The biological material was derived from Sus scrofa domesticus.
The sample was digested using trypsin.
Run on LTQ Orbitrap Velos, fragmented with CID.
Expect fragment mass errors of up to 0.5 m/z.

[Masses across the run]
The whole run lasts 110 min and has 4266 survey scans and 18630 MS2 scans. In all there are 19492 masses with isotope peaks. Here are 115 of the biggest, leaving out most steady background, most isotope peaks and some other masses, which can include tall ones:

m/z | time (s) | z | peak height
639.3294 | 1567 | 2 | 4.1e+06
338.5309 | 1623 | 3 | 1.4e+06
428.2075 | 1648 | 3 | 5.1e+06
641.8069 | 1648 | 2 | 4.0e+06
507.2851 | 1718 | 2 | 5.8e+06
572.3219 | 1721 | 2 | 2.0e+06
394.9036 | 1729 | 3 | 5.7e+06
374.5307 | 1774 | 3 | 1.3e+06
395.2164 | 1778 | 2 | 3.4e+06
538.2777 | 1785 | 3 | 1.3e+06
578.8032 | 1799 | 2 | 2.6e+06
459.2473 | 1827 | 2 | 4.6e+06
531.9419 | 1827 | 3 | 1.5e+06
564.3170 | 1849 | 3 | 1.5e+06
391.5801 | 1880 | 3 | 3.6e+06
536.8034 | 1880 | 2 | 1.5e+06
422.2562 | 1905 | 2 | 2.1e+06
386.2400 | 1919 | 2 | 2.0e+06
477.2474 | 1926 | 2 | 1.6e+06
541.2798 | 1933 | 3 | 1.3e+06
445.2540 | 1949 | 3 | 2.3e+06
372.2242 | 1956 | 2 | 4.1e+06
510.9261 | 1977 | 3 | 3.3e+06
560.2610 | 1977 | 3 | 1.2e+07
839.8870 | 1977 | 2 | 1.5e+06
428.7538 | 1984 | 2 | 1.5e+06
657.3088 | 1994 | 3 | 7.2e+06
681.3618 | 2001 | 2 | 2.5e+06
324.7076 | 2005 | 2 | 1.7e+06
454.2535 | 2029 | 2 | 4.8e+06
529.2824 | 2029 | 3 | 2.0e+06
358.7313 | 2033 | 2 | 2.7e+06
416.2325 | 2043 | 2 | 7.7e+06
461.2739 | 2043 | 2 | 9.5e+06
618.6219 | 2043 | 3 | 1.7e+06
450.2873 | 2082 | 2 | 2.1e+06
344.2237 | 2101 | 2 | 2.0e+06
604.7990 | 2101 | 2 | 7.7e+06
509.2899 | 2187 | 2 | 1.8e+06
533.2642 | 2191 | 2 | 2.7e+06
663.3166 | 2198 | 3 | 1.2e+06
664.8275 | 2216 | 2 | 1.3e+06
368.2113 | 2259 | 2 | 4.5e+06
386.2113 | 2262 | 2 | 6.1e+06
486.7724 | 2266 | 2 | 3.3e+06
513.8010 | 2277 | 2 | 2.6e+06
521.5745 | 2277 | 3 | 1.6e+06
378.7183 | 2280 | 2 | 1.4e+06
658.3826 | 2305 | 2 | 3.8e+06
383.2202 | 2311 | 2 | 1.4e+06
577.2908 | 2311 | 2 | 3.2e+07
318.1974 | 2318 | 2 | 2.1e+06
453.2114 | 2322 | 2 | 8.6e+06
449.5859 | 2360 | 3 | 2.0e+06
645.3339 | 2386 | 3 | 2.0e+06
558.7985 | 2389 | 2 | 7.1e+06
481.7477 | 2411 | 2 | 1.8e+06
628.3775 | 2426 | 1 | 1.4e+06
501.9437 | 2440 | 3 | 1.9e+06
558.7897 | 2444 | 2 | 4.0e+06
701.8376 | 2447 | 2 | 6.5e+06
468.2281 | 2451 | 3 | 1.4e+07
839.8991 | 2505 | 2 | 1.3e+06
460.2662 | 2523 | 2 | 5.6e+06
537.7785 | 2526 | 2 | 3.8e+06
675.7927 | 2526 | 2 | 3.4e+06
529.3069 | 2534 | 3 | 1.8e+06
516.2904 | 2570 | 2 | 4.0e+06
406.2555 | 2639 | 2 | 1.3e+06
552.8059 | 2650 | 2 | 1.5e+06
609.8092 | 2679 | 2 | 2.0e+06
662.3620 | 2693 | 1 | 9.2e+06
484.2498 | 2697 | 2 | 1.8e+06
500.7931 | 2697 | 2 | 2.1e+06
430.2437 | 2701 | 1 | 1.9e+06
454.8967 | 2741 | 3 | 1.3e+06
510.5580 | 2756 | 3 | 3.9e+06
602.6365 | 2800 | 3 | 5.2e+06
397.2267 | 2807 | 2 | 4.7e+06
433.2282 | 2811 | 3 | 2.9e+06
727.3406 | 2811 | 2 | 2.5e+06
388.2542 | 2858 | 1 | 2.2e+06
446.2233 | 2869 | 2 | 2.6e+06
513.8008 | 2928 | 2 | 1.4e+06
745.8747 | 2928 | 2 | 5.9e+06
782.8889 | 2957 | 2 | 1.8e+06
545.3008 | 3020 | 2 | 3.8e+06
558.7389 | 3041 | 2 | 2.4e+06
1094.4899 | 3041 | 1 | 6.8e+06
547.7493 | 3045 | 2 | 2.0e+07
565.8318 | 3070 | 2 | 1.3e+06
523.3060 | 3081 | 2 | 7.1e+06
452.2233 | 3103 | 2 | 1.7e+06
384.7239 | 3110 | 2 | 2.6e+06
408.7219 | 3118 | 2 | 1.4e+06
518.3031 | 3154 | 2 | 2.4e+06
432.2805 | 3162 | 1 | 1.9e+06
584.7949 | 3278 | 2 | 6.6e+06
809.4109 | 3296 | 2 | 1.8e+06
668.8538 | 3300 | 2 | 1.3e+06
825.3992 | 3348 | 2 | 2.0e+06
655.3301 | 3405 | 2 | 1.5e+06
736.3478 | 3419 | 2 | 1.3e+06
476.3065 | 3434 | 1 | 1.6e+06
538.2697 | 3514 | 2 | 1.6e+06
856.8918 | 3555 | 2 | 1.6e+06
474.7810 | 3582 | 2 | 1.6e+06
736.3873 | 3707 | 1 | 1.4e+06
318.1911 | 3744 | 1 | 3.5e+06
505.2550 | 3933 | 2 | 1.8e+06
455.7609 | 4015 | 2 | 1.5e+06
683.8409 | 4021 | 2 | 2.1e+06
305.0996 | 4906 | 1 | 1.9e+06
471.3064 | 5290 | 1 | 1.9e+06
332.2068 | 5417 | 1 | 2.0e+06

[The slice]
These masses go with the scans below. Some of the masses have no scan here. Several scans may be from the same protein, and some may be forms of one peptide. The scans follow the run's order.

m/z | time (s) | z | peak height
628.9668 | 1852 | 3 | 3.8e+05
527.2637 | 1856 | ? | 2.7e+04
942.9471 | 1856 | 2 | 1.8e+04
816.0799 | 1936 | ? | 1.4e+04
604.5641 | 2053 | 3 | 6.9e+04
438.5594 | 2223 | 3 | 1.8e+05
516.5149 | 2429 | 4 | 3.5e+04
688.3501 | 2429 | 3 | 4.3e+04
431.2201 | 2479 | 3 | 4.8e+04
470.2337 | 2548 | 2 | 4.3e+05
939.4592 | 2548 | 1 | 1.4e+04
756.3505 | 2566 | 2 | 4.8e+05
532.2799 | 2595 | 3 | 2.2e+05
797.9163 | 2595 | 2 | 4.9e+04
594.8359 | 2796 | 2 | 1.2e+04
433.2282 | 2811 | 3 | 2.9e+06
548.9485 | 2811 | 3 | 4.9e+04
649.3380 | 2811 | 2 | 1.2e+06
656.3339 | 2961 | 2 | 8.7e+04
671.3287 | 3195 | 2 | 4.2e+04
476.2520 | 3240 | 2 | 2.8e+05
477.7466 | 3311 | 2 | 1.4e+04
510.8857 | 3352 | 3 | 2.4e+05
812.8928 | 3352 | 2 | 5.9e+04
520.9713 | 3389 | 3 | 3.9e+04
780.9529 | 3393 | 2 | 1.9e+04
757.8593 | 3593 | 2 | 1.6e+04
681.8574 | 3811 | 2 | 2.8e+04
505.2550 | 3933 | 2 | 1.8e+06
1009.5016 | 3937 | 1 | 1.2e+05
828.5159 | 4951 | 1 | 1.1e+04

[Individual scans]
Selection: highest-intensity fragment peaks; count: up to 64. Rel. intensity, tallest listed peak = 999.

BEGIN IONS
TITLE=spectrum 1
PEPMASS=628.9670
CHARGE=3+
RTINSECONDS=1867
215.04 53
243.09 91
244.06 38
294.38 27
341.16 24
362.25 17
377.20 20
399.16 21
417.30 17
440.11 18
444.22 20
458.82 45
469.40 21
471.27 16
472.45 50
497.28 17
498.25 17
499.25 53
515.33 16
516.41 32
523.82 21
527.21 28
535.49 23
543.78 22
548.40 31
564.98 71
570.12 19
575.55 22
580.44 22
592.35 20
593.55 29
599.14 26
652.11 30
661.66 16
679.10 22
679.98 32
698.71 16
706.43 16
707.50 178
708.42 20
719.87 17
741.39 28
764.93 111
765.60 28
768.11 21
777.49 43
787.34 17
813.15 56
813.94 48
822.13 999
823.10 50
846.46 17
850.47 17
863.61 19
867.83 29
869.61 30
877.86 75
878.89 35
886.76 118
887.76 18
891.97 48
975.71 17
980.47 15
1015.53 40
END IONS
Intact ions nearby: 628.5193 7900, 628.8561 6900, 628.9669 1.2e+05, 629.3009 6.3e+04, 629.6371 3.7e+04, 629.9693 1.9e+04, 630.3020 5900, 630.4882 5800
First choice: IENDGVEIHTC(cam)TVQGGR (secure, 99%)
Protein: Defensin beta 136 (DEFB136, A0A8D0J6N0)
Explained peaks:
m/z 243.09: b2
m/z 472.45: b4
m/z 516.41: y5
m/z 564.98: y10++
m/z 679.10: y12++
m/z 707.50: y13++
m/z 764.93: y14++
m/z 777.49: y7
m/z 822.13: y15++
m/z 886.76: y16++
m/z 1015.53: y9

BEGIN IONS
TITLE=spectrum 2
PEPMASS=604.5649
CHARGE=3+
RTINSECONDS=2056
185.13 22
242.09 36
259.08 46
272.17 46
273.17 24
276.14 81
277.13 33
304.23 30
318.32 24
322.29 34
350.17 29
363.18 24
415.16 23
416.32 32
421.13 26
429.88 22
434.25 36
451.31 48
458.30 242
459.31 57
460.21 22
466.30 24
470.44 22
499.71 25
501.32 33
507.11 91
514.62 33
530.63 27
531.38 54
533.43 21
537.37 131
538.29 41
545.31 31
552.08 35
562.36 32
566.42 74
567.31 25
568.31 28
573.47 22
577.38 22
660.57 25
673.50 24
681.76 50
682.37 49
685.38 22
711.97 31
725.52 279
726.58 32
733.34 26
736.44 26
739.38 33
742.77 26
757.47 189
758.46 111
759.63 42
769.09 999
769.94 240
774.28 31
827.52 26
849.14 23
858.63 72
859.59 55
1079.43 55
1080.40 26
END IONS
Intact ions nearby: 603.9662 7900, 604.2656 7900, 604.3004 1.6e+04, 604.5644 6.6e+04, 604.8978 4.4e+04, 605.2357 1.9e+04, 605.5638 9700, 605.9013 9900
First choice: DC(cam)SSC(cam)EPKDC(cam)DWRP (secure, 99%)
Protein: Thrombospondin type 1 domain containing 8 (A0A8D0T1I1)
Explained peaks:
m/z 272.17: y2
m/z 276.14: b2
m/z 363.18: b3
m/z 458.30: y3
m/z 459.31: y3 iso1
m/z 507.11: y12-H2O+++
m/z 537.37: y8++
m/z 725.52: y11++
m/z 733.34: y5
m/z 739.38: b6
m/z 769.09: y12++
m/z 1079.43: b9
m/z 1080.40: b9 iso1

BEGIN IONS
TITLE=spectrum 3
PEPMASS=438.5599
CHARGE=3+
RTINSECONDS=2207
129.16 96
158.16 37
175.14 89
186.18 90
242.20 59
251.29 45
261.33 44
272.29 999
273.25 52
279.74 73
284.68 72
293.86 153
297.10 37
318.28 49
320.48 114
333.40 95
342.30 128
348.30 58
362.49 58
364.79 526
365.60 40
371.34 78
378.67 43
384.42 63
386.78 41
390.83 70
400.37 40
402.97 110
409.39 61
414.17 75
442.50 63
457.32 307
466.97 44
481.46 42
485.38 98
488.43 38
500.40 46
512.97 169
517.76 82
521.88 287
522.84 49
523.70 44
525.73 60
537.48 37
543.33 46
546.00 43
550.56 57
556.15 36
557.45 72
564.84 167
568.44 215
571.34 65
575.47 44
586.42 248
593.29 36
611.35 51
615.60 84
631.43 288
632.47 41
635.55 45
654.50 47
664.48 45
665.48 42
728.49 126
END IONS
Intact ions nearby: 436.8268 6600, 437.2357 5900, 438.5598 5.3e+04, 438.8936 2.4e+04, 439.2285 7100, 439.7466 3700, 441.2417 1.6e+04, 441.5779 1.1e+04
First choice: GKW(ox)PTPPFDPR (uncertain, 60%); else GKWP(ox)TPPFDPR (outside chance, 15%); else something else (outside chance, 25%)
Localization is not certain.
Protein: Cytochrome c oxidase subunit (COX6B2, A0A8D0ZCX2), if the peptide is right
Explained peaks for the first candidate:
m/z 175.14: y1
m/z 186.18: b2
m/z 272.29: y2
m/z 293.86: b5++
m/z 333.40: b6-H2O++
m/z 342.30: b6++
m/z 364.79: y6++
m/z 390.83: b7++
m/z 457.32: a4
m/z 485.38: b4
m/z 512.97: b9-H2O++
m/z 521.88: b9++
m/z 564.84: y9++
m/z 586.42: b5
m/z 631.43: y5
m/z 632.47: y5 iso1
m/z 728.49: y6

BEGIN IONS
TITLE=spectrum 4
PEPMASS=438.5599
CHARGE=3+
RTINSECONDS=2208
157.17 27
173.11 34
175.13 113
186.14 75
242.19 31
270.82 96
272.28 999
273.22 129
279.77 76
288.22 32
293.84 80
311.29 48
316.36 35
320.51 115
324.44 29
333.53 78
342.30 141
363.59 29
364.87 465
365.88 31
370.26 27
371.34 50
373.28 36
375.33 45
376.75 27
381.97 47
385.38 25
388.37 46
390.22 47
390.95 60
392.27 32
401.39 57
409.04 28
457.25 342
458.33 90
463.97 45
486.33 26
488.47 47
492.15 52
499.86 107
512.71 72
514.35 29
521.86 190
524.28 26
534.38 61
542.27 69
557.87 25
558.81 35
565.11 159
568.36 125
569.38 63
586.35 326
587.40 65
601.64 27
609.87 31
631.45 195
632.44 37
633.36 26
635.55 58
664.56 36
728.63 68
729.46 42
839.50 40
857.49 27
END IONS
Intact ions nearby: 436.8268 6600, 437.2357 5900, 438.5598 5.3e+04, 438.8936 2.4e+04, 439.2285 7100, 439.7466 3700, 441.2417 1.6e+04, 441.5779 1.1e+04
First choice: GKW(ox)PTPPFDPR (favoured, 75%); else something else (outside chance, 25%)
Protein: Cytochrome c oxidase subunit (COX6B2, A0A8D0ZCX2), if the peptide is right
Explained peaks:
m/z 157.17: y1-H2O
m/z 175.13: y1
m/z 186.14: b2
m/z 272.28: y2
m/z 293.84: b5++
m/z 316.36: y5++
m/z 342.30: b6++
m/z 364.87: y6++
m/z 388.37: b3
m/z 463.97: y8++
m/z 521.86: b9++
m/z 534.38: y4
m/z 565.11: y9++
m/z 568.36: b5-H2O
m/z 586.35: b5
m/z 587.40: b5 iso1
m/z 631.45: y5
m/z 632.44: y5 iso1

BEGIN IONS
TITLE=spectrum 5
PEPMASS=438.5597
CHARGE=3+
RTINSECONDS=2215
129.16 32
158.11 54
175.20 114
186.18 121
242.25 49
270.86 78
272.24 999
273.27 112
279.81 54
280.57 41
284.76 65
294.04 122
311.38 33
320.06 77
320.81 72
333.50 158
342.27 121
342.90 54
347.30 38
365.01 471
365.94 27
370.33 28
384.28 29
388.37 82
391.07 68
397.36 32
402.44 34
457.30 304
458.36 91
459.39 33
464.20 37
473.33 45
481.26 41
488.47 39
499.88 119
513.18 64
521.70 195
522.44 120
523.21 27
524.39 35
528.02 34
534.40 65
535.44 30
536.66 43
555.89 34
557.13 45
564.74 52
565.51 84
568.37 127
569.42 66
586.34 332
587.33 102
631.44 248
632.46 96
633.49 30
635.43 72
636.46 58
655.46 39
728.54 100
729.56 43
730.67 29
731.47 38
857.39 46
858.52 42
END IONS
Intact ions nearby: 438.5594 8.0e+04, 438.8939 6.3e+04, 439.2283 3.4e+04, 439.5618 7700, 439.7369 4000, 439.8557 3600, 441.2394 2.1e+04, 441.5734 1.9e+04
First choice: GKW(ox)PTPPFDPR (favoured, 65%); else GKWP(ox)TPPFDPR (outside chance, 10%); else something else (outside chance, 25%)
Localization is not certain.
Protein: Cytochrome c oxidase subunit (COX6B2, A0A8D0ZCX2), if the peptide is right
Explained peaks for the first candidate:
m/z 175.20: y1
m/z 186.18: b2
m/z 272.24: y2
m/z 294.04: b5++
m/z 333.50: b6-H2O++
m/z 342.27: b6++
m/z 365.01: y6++
m/z 388.37: b3
m/z 457.30: a4
m/z 521.70: b9++
m/z 534.40: y4
m/z 535.44: y4 iso1
m/z 568.37: b5-H2O
m/z 586.34: b5
m/z 587.33: b5 iso1
m/z 631.44: y5
m/z 632.46: y5 iso1
m/z 728.54: y6
m/z 729.56: y6 iso1

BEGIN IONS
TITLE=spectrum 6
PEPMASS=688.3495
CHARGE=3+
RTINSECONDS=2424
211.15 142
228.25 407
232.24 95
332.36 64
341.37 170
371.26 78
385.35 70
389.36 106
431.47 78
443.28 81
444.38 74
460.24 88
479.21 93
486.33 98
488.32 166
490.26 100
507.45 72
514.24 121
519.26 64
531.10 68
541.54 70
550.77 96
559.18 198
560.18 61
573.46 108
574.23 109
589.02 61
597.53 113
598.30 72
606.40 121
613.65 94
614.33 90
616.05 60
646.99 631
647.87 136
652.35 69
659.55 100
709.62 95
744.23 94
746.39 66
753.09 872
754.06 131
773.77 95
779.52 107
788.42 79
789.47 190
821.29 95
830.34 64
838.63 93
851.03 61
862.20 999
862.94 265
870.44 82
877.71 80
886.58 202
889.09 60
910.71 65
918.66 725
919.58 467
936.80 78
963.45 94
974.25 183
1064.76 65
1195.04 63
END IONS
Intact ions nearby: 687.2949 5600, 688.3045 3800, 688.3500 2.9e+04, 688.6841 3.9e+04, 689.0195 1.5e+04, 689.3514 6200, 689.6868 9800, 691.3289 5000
First choice: VQIFAPDVPQM(ox)HVVDHSK (secure, 99%)
Protein: ES1 protein homolog, mitochondrial (A0A8D1Q4J9)
Explained peaks:
m/z 211.15: b2-NH3
m/z 228.25: b2
m/z 341.37: b3
m/z 371.26: y3
m/z 486.33: y4
m/z 488.32: b4
m/z 597.53: y10++
m/z 646.99: y11++
m/z 753.09: y13++
m/z 779.52: y14-H2O++
m/z 788.42: y14++
m/z 789.47: b14++
m/z 821.29: y7
m/z 862.20: y15++
m/z 870.44: b8
m/z 918.66: y16++

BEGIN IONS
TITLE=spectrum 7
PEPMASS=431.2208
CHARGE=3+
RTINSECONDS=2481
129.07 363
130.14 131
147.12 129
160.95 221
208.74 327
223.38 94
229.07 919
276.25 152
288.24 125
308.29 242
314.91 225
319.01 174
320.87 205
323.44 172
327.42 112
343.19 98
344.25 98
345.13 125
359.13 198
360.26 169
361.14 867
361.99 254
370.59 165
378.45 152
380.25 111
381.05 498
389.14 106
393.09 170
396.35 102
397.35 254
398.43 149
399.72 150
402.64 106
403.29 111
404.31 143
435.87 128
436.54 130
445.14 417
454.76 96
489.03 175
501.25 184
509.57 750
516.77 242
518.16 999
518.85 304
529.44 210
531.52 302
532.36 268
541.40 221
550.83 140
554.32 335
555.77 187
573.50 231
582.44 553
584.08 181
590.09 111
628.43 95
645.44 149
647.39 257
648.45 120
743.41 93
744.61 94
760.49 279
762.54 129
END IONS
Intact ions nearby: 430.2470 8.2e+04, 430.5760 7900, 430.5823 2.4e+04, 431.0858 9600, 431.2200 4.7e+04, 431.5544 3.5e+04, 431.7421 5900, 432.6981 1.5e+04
First choice: C(pyrocam)IFKDNDRLK (favoured, 75%); else something else (outside chance, 25%)
Protein: 1-phosphatidylinositol 4,5-bisphosphate phosphodiesterase zeta-1 (PLCZ, Q7YRU3), if the peptide is right
Explained peaks:
m/z 129.07: y1-H2O or b2++
m/z 147.12: y1
m/z 208.74: y3++
m/z 229.07: a2
m/z 323.44: y5++
m/z 381.05: y6++
m/z 404.31: b3
m/z 445.14: y7++
m/z 516.77: b8++
m/z 518.16: y8++
m/z 531.52: y4
m/z 573.50: b9++
m/z 645.44: y5
m/z 647.39: b5
m/z 648.45: b5 iso1
m/z 760.49: y6

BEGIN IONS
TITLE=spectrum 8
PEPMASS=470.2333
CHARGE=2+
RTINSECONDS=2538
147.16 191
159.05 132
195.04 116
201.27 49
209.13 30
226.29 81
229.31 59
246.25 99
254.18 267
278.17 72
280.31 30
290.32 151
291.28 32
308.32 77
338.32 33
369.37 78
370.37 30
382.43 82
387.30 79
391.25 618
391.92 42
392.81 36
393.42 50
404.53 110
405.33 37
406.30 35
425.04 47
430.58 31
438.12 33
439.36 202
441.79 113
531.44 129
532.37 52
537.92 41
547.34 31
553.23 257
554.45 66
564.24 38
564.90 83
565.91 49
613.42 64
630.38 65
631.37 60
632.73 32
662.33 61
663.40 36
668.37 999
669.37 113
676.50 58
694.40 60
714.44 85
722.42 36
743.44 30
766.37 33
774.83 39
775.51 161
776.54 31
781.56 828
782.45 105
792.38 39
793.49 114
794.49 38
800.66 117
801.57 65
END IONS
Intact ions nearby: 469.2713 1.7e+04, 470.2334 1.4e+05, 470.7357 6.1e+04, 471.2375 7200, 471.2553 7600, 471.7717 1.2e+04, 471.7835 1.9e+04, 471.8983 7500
First choice: GTLDC(cam)FVK (secure, 99%)
Protein: ADP/ATP translocase (SLC25A31, F1RRA6)
Explained peaks:
m/z 147.16: y1
m/z 159.05: b2
m/z 229.31: y2-NH3
m/z 246.25: y2
m/z 254.18: b3-H2O
m/z 369.37: b4-H2O
m/z 382.43: y6-H2O++
m/z 387.30: b4
m/z 391.25: y6++
m/z 393.42: y3
m/z 441.79: y7++
m/z 547.34: b5
m/z 553.23: y4
m/z 668.37: y5
m/z 669.37: y5 iso1
m/z 694.40: b6
m/z 775.51: b7-H2O
m/z 776.54: b7-H2O iso1
m/z 781.56: y6
m/z 782.45: y6 iso1
m/z 793.49: b7
m/z 794.49: b7 iso1

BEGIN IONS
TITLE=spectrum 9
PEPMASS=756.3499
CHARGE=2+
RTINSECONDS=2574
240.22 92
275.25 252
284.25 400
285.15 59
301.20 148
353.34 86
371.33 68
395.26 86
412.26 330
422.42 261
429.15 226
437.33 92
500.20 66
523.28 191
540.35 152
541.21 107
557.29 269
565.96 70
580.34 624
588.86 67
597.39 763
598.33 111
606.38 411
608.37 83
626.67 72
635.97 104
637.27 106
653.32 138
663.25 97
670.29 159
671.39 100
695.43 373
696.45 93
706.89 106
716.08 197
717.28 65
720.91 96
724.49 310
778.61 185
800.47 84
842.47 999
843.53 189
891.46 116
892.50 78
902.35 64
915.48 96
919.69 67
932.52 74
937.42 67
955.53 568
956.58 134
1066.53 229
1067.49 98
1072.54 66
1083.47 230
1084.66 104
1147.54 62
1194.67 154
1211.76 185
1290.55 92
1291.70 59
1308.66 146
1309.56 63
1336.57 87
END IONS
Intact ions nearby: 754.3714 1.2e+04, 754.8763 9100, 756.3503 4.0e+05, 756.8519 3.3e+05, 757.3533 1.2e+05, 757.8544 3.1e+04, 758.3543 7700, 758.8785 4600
First choice: WNQQIM(ox)DGTFAGK (secure, 99%)
Protein: Cytochrome c oxidase subunit (COX6B2, A0A8D0ZCX2)
Explained peaks:
m/z 275.25: y3
m/z 284.25: b2-NH3
m/z 301.20: b2
m/z 412.26: b3-NH3
m/z 422.42: y4
m/z 429.15: b3
m/z 523.28: y5
m/z 540.35: b4-NH3
m/z 557.29: b4
m/z 580.34: y6
m/z 597.39: y11-H2O++
m/z 606.38: y11++
m/z 653.32: b5-NH3
m/z 670.29: b5
m/z 695.43: y7
m/z 696.45: y7 iso1
m/z 800.47: b6-NH3
m/z 842.47: y8
m/z 843.53: y8 iso1
m/z 915.48: b7-NH3
m/z 932.52: b7
m/z 937.42: y9-H2O
m/z 955.53: y9
m/z 956.58: y9 iso1
m/z 1066.53: y10-NH3
m/z 1067.49: y10-NH3 iso1
m/z 1072.54: b9-H2O
m/z 1083.47: y10
m/z 1084.66: y10 iso1
m/z 1211.76: y11
m/z 1290.55: b11-H2O
m/z 1308.66: b11
m/z 1309.56: b11 iso1

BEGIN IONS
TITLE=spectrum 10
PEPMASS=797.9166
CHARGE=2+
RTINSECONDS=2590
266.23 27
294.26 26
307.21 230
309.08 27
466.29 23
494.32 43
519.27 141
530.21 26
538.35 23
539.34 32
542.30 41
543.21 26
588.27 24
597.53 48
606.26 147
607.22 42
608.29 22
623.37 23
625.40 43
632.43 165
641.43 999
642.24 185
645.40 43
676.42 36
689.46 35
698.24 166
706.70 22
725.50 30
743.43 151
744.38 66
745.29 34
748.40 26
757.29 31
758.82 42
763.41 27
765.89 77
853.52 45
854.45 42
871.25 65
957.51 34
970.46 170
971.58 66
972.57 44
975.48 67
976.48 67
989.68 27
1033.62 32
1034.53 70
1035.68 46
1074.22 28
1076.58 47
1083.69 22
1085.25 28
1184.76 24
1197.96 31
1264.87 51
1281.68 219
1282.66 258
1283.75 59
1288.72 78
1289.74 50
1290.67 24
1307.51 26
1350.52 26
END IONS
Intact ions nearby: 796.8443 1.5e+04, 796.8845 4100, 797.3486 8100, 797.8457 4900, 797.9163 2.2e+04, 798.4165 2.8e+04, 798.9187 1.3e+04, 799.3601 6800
First choice: SIIPTIVQHSPDC(cam)K (secure, 99%)
Protein: L-lactate dehydrogenase C chain (LDHC, Q9TSX5)
Explained peaks:
m/z 307.21: y2
m/z 494.32: b5-H2O
m/z 519.27: y4
m/z 542.30: y9++
m/z 588.27: y5-H2O
m/z 606.26: y5
m/z 607.22: y5 iso1
m/z 625.40: b6
m/z 632.43: y11-H2O++
m/z 641.43: y11++
m/z 698.24: y12++
m/z 743.43: y6
m/z 744.38: y6 iso1
m/z 970.46: y8
m/z 989.68: b9
m/z 1076.58: b10
m/z 1083.69: y9
m/z 1281.68: y11
m/z 1288.72: b12
m/z 1289.74: b12 iso1

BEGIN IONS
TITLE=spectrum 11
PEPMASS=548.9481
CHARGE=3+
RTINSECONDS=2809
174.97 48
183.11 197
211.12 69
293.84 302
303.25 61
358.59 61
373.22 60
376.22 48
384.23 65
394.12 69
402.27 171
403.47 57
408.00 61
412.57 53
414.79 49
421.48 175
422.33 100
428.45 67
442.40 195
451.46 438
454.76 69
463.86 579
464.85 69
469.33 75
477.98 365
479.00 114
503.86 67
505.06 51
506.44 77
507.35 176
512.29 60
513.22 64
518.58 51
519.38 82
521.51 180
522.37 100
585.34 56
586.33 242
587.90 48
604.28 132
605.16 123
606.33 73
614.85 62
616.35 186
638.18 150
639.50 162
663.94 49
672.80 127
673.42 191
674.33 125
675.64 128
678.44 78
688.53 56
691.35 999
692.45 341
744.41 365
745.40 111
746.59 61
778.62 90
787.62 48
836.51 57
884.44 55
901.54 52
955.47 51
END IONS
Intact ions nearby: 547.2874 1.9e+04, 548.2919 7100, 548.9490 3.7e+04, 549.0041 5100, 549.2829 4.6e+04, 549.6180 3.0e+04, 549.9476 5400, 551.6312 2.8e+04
First choice: VFHSLC(cam)PISW(ox)VQR (favoured, 75%); else something else (outside chance, 25%)
Protein: Cytochrome c oxidase subunit (COX6B2, A0A8D0ZCX2), if the peptide is right
Explained peaks:
m/z 303.25: y2
m/z 402.27: y3
m/z 403.47: y3 iso1
m/z 421.48: b7++
m/z 442.40: y7-H2O++
m/z 451.46: y7++
m/z 477.98: b8++
m/z 521.51: b9++
m/z 586.33: y4-H2O
m/z 587.90: y9++
m/z 604.28: y4
m/z 673.42: y5-H2O
m/z 691.35: y5
m/z 692.45: y5 iso1
m/z 744.41: b6
m/z 745.40: b6 iso1
m/z 901.54: y7

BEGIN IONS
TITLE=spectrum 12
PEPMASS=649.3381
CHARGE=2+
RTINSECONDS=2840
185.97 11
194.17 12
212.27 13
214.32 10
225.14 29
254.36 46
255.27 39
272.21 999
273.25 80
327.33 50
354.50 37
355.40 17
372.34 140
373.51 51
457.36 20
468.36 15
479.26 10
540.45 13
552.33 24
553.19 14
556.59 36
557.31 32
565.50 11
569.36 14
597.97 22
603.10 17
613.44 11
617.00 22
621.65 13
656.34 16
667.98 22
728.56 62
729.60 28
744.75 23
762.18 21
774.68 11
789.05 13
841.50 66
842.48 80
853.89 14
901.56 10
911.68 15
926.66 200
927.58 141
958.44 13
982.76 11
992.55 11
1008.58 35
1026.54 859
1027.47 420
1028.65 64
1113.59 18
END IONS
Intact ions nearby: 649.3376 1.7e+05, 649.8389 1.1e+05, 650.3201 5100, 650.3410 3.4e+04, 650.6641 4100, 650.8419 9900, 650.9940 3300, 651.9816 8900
First choice: GKWPTPPFDPR (secure, 99%)
Protein: Cytochrome c oxidase subunit (COX6B2, A0A8D0ZCX2)
Explained peaks:
m/z 254.36: y2-H2O
m/z 272.21: y2
m/z 354.50: b3-H2O
m/z 372.34: b3
m/z 373.51: b3 iso1
m/z 552.33: b5-H2O
m/z 728.56: y6
m/z 729.60: y6 iso1
m/z 926.66: y8
m/z 927.58: y8 iso1
m/z 1008.58: b9-H2O
m/z 1026.54: b9
m/z 1027.47: b9 iso1

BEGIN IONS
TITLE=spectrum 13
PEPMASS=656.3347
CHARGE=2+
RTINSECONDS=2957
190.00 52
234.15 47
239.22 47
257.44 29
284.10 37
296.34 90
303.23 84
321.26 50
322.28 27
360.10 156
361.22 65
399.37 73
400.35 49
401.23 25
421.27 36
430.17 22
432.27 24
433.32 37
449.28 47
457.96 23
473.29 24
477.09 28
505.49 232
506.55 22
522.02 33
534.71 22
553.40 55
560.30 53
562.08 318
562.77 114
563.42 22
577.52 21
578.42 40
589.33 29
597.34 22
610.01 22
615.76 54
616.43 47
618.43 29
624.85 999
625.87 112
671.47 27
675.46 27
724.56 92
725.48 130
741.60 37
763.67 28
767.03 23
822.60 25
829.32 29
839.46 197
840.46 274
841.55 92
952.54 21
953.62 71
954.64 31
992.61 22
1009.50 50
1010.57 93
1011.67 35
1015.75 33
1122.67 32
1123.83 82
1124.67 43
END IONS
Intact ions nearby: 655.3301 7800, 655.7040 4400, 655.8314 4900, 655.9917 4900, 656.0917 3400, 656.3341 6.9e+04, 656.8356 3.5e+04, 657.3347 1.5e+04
First choice: (ac)-M(ox)LGIDFQKSSK (secure, 99%)
Protein: Cytochrome c oxidase subunit (COX6B2, A0A8D0ZCX2)
Explained peaks:
m/z 190.00: b1
m/z 234.15: y2
m/z 303.23: b2
m/z 321.26: y3
m/z 360.10: b3
m/z 432.27: y4-NH3
m/z 449.28: y4
m/z 473.29: b4
m/z 505.49: y9++
m/z 562.08: y10++
m/z 724.56: y6
m/z 839.46: y7
m/z 952.54: y8
m/z 992.61: y9-NH3
m/z 1009.50: y9
m/z 1122.67: y10

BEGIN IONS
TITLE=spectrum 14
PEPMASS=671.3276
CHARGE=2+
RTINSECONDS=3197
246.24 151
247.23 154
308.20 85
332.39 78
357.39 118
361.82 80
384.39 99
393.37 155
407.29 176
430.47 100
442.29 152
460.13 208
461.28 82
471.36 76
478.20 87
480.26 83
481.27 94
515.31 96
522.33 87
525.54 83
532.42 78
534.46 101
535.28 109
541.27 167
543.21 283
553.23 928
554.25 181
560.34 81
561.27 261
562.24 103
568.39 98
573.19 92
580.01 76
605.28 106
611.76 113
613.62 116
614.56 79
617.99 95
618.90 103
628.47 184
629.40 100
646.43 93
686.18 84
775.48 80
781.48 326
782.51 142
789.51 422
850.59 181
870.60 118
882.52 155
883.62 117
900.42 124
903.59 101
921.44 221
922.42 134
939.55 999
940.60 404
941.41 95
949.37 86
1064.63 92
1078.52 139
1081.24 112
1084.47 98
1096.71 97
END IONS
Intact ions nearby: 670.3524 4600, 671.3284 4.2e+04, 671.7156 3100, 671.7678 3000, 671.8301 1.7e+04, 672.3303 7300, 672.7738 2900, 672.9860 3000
Relative to scan 8, this peptide measures about 402.19 Da heavier. Shared peaks include scan 8's y2, y3, y4 and y6. Shifted by that mass: that scan's b2 to 561.27 (b5 here), b4 to 789.51 (b7 here).
First choice: (pyro)-QYKGTLDC(cam)FVK (secure, 99%)
Protein: ADP/ATP translocase (SLC25A31, F1RRA6)
Explained peaks:
m/z 246.24: y2
m/z 247.23: a2
m/z 393.37: y3
m/z 442.29: b4-H2O
m/z 534.46: y9++
m/z 553.23: y4
m/z 554.25: y4 iso1
m/z 561.27: b5
m/z 562.24: b5 iso1
m/z 646.43: a6
m/z 781.48: y6
m/z 782.51: y6 iso1
m/z 789.51: b7
m/z 882.52: y7
m/z 921.44: a8 or y8-H2O
m/z 939.55: y8
m/z 940.60: y8 iso1
m/z 1078.52: b9-H2O

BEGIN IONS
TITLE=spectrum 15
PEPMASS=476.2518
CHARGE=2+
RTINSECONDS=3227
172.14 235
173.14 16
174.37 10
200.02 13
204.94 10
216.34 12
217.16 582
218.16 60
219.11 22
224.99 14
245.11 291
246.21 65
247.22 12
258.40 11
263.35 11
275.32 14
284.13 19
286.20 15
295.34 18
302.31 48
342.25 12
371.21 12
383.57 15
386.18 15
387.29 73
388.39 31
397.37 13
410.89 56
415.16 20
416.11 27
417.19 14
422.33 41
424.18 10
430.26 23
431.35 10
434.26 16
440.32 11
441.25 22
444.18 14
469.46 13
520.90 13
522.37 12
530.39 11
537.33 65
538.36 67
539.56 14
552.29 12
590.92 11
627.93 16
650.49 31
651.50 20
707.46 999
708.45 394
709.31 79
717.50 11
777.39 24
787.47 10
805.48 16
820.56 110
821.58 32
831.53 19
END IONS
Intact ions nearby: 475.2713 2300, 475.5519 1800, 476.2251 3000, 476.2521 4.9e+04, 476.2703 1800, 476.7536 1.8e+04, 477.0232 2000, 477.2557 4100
First choice: MLGIDFQK (secure, 99%)
Protein: Cytochrome c oxidase subunit (COX6B2, A0A8D0ZCX2)
Explained peaks:
m/z 217.16: a2
m/z 245.11: b2
m/z 302.31: b3
m/z 387.29: a4
m/z 410.89: y7++
m/z 422.33: y3
m/z 537.33: y4
m/z 650.49: y5
m/z 707.46: y6
m/z 708.45: y6 iso1
m/z 777.39: a7
m/z 820.56: y7
m/z 821.58: y7 iso1

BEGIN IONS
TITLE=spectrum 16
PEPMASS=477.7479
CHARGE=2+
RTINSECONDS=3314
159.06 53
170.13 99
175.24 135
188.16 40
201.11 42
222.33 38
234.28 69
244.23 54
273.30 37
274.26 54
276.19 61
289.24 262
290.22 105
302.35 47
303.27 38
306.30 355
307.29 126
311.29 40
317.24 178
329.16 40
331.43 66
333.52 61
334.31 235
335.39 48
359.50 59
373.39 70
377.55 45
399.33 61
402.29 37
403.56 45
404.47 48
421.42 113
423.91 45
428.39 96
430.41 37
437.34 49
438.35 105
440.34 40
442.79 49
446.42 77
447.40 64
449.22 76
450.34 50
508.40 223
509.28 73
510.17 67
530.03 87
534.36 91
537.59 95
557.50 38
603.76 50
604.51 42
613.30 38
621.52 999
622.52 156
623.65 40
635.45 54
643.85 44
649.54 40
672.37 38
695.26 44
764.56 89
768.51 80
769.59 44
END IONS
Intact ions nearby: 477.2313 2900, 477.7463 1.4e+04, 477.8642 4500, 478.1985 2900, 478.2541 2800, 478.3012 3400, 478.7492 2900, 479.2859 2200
First choice: WFLSM(ox)VR (secure, 99%)
Protein: 1-phosphatidylinositol 4,5-bisphosphate phosphodiesterase zeta-1 (PLCZ, Q7YRU3)
Explained peaks:
m/z 175.24: y1
m/z 274.26: y2
m/z 306.30: a2
m/z 317.24: b2-NH3
m/z 334.31: b2
m/z 421.42: y3
m/z 447.40: b3
m/z 508.40: y4
m/z 509.28: y4 iso1
m/z 534.36: b4
m/z 621.52: y5
m/z 622.52: y5 iso1
m/z 768.51: y6
m/z 769.59: y6 iso1

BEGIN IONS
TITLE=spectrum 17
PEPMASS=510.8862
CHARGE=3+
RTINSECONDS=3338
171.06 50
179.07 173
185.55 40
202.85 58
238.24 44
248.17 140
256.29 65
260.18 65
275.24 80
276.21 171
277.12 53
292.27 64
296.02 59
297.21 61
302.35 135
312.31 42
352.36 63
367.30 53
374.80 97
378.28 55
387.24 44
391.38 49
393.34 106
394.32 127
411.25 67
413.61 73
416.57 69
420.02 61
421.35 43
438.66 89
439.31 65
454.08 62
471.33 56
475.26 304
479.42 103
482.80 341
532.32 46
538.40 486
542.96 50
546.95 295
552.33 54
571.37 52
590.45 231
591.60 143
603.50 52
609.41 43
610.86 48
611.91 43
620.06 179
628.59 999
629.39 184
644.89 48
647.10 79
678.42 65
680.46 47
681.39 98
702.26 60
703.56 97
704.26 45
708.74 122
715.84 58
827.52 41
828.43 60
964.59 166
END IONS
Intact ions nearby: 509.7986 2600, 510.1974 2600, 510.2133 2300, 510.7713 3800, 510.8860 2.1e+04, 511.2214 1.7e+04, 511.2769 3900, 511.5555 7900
First choice: N(deam)C(cam)YQNFLDYHR (favoured, 65%); else NC(cam)YQ(deam)NFLDYHR (outside chance, 25%)
Localization is not certain.
Protein: Cytochrome c oxidase subunit (COX6B2, A0A8D0ZCX2)
Explained peaks for the first candidate:
m/z 248.17: a2
m/z 276.21: b2
m/z 312.31: y2
m/z 352.36: y5++
m/z 411.25: a3
m/z 421.35: b3-H2O
m/z 439.31: b3
m/z 471.33: b7++
m/z 475.26: y3
m/z 482.80: y7++
m/z 546.95: y8++
m/z 590.45: y4
m/z 628.59: y9++
m/z 681.39: b5
m/z 703.56: y5
m/z 708.74: y10++
m/z 828.43: b6
m/z 964.59: y7

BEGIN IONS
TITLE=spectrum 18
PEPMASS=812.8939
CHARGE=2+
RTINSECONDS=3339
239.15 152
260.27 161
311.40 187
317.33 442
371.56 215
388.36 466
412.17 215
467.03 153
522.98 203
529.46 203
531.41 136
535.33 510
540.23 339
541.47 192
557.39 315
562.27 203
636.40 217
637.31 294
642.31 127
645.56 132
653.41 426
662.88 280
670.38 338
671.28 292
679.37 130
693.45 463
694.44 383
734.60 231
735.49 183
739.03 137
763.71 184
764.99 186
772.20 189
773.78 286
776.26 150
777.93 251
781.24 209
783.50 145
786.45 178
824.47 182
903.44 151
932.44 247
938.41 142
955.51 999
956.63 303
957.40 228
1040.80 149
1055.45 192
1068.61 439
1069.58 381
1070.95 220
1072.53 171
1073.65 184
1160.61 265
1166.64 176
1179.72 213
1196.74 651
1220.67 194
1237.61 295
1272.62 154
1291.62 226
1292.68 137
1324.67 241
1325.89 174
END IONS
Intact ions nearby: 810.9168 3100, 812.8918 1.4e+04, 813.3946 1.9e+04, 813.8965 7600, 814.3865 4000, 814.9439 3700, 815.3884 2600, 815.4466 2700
Against scan 9, this peptide measures about 113.09 Da heavier. Shared peaks include scan 9's b4, b5 and b7. Shifted by that mass: that scan's y3 to 388.36 (y4 here), y4 to 535.33 (y5 here), y5 to 636.40 (y6 here), y6 to 693.45 (y7 here), y8 to 955.51 (y9 here).
First choice: WNQQIM(ox)DGTFAGKI (secure, 99%)
Protein: Cytochrome c oxidase subunit (COX6B2, A0A8D0ZCX2)
Explained peaks:
m/z 260.27: y2
m/z 317.33: y3
m/z 388.36: y4
m/z 412.17: b3-NH3
m/z 535.33: y5
m/z 540.23: b4-NH3
m/z 557.39: b4
m/z 636.40: y6
m/z 642.31: a5
m/z 653.41: b5-NH3
m/z 662.88: y12++
m/z 670.38: b5
m/z 693.45: y7
m/z 932.44: b7
m/z 955.51: y9
m/z 956.63: y9 iso1
m/z 1068.61: y10
m/z 1072.53: b9-H2O
m/z 1196.74: y11
m/z 1237.61: b10
m/z 1291.62: b11-NH3
m/z 1292.68: b11-NH3 iso1
m/z 1324.67: y12

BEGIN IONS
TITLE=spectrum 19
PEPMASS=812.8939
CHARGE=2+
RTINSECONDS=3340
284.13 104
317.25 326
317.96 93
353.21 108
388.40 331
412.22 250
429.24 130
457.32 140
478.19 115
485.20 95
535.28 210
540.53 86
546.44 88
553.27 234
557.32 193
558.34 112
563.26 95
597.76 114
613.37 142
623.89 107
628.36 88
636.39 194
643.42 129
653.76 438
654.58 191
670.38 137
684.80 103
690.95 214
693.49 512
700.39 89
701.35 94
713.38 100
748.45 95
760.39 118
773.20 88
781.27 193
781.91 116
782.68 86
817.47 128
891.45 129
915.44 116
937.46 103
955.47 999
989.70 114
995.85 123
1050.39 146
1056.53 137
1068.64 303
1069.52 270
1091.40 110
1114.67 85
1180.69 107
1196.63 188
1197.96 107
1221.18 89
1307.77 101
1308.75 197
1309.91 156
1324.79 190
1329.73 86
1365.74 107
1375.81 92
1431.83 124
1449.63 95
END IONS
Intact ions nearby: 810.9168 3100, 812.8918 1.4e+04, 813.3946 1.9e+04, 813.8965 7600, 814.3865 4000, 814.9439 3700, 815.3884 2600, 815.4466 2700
Same precursor as scan 18 and at about the same time. Shared peaks include that scan's y4, y5, y6, y7, y9, y10, y11 and y12.
First choice: WNQQIM(ox)DGTFAGKI (secure, 99%)
Protein: Cytochrome c oxidase subunit (COX6B2, A0A8D0ZCX2)
Explained peaks:
m/z 284.13: b2-NH3
m/z 317.25: y3
m/z 388.40: y4
m/z 412.22: b3-NH3
m/z 429.24: b3
m/z 535.28: y5
m/z 557.32: b4
m/z 636.39: y6
m/z 670.38: b5
m/z 693.49: y7
m/z 817.47: b6
m/z 915.44: b7-NH3
m/z 937.46: y9-H2O
m/z 955.47: y9
m/z 1068.64: y10
m/z 1196.63: y11
m/z 1308.75: b11
m/z 1309.91: b11 iso1
m/z 1324.79: y12
m/z 1365.74: b12

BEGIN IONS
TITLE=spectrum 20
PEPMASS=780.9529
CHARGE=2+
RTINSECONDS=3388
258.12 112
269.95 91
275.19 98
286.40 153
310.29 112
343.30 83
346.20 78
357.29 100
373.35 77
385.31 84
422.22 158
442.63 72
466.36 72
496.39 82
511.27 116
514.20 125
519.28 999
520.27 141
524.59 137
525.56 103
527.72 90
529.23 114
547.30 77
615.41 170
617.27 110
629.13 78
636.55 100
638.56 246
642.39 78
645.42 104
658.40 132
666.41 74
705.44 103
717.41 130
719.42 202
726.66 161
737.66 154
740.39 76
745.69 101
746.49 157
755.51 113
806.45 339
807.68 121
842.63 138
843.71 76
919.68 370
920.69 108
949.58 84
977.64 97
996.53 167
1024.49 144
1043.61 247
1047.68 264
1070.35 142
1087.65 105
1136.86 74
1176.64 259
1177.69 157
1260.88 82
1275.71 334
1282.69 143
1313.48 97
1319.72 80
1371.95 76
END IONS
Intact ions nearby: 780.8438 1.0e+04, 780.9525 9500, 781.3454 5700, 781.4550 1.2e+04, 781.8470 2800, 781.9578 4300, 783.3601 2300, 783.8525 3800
First choice: TAIVEKLSSLPFQK (secure, 99%)
Protein: Nuclear transport factor 2 (NUTF2, A0A8D0IEK3)
Explained peaks:
m/z 258.12: a3 or y2-NH3
m/z 275.19: y2
m/z 357.29: a4
m/z 385.31: b4
m/z 422.22: y3
m/z 514.20: b5
m/z 519.28: y4
m/z 520.27: y4 iso1
m/z 524.59: y9++
m/z 615.41: y5-NH3
m/z 638.56: y11++
m/z 642.39: b6
m/z 719.42: y6
m/z 755.51: b7
m/z 806.45: y7
m/z 842.63: b8
m/z 843.71: b8 iso1
m/z 919.68: y8
m/z 920.69: y8 iso1
m/z 1047.68: y9
m/z 1176.64: y10
m/z 1177.69: y10 iso1
m/z 1275.71: y11
m/z 1371.95: y12-NH3

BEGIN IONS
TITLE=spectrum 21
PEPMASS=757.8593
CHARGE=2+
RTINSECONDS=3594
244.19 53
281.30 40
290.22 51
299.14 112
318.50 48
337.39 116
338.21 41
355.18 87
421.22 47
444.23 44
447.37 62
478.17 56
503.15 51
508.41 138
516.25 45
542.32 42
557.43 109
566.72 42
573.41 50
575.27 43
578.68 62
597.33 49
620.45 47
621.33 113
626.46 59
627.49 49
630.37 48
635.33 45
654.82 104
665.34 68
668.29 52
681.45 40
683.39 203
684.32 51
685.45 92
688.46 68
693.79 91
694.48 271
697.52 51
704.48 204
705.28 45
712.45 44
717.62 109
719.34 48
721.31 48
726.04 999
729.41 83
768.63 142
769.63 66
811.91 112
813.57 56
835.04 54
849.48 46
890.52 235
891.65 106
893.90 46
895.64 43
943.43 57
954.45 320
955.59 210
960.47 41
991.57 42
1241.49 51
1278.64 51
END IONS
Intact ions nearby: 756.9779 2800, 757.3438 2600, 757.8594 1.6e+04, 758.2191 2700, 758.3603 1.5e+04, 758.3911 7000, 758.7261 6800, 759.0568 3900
Compared with scan 16, this peptide measures about 560.22 Da heavier. The peaks in common include scan 16's y3, y4, y5 and y6.
First choice: (ac)-M(ox)ENKWFLSM(ox)VR (probable, 90%)
Protein: 1-phosphatidylinositol 4,5-bisphosphate phosphodiesterase zeta-1 (PLCZ, Q7YRU3)
Explained peaks:
m/z 421.22: y3
m/z 508.41: y4
m/z 621.33: y5
m/z 719.34: a5
m/z 729.41: b5-H2O
m/z 768.63: y6
m/z 769.63: y6 iso1
m/z 954.45: y7
m/z 955.59: y7 iso1
m/z 1241.49: b9

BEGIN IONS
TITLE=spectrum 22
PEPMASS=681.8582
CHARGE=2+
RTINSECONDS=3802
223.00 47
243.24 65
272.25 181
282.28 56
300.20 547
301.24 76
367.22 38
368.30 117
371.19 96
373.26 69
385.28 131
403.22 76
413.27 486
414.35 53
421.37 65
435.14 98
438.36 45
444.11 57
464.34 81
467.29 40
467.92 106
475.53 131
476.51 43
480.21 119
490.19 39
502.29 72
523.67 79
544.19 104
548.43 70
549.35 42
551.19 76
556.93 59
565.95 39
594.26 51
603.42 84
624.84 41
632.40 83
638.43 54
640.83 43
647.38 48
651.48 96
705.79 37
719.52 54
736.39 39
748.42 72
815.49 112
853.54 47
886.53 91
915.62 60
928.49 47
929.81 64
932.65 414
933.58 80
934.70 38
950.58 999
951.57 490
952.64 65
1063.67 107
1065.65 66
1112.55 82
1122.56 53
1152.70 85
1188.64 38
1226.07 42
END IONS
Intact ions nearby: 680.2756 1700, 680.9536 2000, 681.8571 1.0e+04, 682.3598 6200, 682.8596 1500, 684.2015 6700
First choice: no reliable match

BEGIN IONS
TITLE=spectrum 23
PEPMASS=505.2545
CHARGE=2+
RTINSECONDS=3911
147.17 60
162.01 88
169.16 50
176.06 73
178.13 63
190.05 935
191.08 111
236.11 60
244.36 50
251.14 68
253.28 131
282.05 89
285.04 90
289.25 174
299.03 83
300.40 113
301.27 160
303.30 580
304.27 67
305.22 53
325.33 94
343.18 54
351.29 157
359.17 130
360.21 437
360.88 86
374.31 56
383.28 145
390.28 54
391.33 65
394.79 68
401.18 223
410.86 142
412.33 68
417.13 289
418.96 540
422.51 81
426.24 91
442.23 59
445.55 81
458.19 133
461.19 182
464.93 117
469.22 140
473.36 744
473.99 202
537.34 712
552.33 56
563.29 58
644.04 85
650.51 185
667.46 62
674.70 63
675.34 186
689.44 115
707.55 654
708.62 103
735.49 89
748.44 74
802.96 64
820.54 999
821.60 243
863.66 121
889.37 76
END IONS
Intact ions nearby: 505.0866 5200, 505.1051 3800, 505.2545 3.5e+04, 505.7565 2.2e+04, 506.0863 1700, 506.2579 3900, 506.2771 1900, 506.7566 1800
Compared with scan 13, the neutral mass is about 302.16 Da lighter. Recurring here: scan 13's b1, b2, b3 and b4. Moved by the same mass: scan 13's y4 to 147.17 (y1 here), y6 to 422.51 (y3 here), y7 to 537.34 (y4 here), y8 to 650.51 (y5 here), y9 to 707.55 (y6 here).
First choice: (ac)-M(ox)LGIDFQK (secure, 99%)
Protein: Cytochrome c oxidase subunit (COX6B2, A0A8D0ZCX2)
Explained peaks:
m/z 147.17: y1
m/z 162.01: a1
m/z 190.05: b1
m/z 303.30: b2
m/z 360.21: b3
m/z 410.86: y7++
m/z 422.51: y3
m/z 473.36: b4
m/z 537.34: y4
m/z 650.51: y5
m/z 689.44: y6-H2O
m/z 707.55: y6
m/z 708.62: y6 iso1
m/z 735.49: b6
m/z 820.54: y7
m/z 821.60: y7 iso1
m/z 863.66: b7

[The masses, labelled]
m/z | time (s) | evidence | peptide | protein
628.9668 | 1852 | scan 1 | IENDGVEIHTC(cam)TVQGGR | DEFB136
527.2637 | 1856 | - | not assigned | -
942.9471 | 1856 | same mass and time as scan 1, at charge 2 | IENDGVEIHTC(cam)TVQGGR | DEFB136
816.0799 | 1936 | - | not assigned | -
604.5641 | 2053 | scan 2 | DC(cam)SSC(cam)EPKDC(cam)DWRP | Thrombospondin type 1 domain containing 8 (A0A8D0T1I1)
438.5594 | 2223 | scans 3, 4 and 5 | GKW(ox)PTPPFDPR (uncertain) | COX6B2, if the peptide is right
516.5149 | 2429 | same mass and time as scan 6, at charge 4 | VQIFAPDVPQM(ox)HVVDHSK | ES1 protein homolog, mitochondrial (A0A8D1Q4J9)
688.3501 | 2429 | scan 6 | VQIFAPDVPQM(ox)HVVDHSK | ES1 protein homolog, mitochondrial (A0A8D1Q4J9)
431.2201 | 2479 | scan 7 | C(pyrocam)IFKDNDRLK (uncertain) | PLCZ, if the peptide is right
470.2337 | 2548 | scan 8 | GTLDC(cam)FVK | SLC25A31
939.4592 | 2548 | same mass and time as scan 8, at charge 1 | GTLDC(cam)FVK | SLC25A31
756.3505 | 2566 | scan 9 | WNQQIM(ox)DGTFAGK | COX6B2
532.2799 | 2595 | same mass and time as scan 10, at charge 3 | SIIPTIVQHSPDC(cam)K | LDHC
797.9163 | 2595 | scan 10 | SIIPTIVQHSPDC(cam)K | LDHC
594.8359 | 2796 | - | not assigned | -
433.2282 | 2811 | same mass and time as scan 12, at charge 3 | GKWPTPPFDPR | COX6B2
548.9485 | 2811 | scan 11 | VFHSLC(cam)PISW(ox)VQR (uncertain) | COX6B2, if the peptide is right
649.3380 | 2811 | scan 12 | GKWPTPPFDPR | COX6B2
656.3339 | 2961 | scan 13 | (ac)-M(ox)LGIDFQKSSK | COX6B2
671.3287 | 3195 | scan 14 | (pyro)-QYKGTLDC(cam)FVK | SLC25A31
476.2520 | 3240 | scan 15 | MLGIDFQK | COX6B2
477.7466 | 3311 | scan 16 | WFLSM(ox)VR | PLCZ
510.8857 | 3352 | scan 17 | N(deam)C(cam)YQNFLDYHR (site uncertain) | COX6B2
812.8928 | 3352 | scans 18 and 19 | WNQQIM(ox)DGTFAGKI | COX6B2
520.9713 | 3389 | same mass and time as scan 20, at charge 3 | TAIVEKLSSLPFQK | NUTF2
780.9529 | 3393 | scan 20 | TAIVEKLSSLPFQK | NUTF2
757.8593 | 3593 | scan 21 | (ac)-M(ox)ENKWFLSM(ox)VR | PLCZ
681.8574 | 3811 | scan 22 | not assigned | -
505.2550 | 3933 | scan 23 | (ac)-M(ox)LGIDFQK | COX6B2
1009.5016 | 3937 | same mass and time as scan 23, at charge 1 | (ac)-M(ox)LGIDFQK | COX6B2
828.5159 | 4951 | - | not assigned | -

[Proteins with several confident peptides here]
- Scans 8 and 14: 2 peptides of ADP/ATP translocase (SLC25A31, F1RRA6). These scans cover residues 264-274 of its 323 residues.
- Scans 9, 12, 13, 15, 17, 18, 19 and 23: 6 peptides of Cytochrome c oxidase subunit (COX6B2, A0A8D0ZCX2). These scans cover residues 1-22, 31-41 and 75-88 of its 88 residues. Scans 3, 4, 5 and 11 may belong here too.
- Scans 16 and 21: 2 peptides of 1-phosphatidylinositol 4,5-bisphosphate phosphodiesterase zeta-1 (PLCZ, Q7YRU3). These scans cover residues 1-11 of its 636 residues. Scan 7 may belong here too.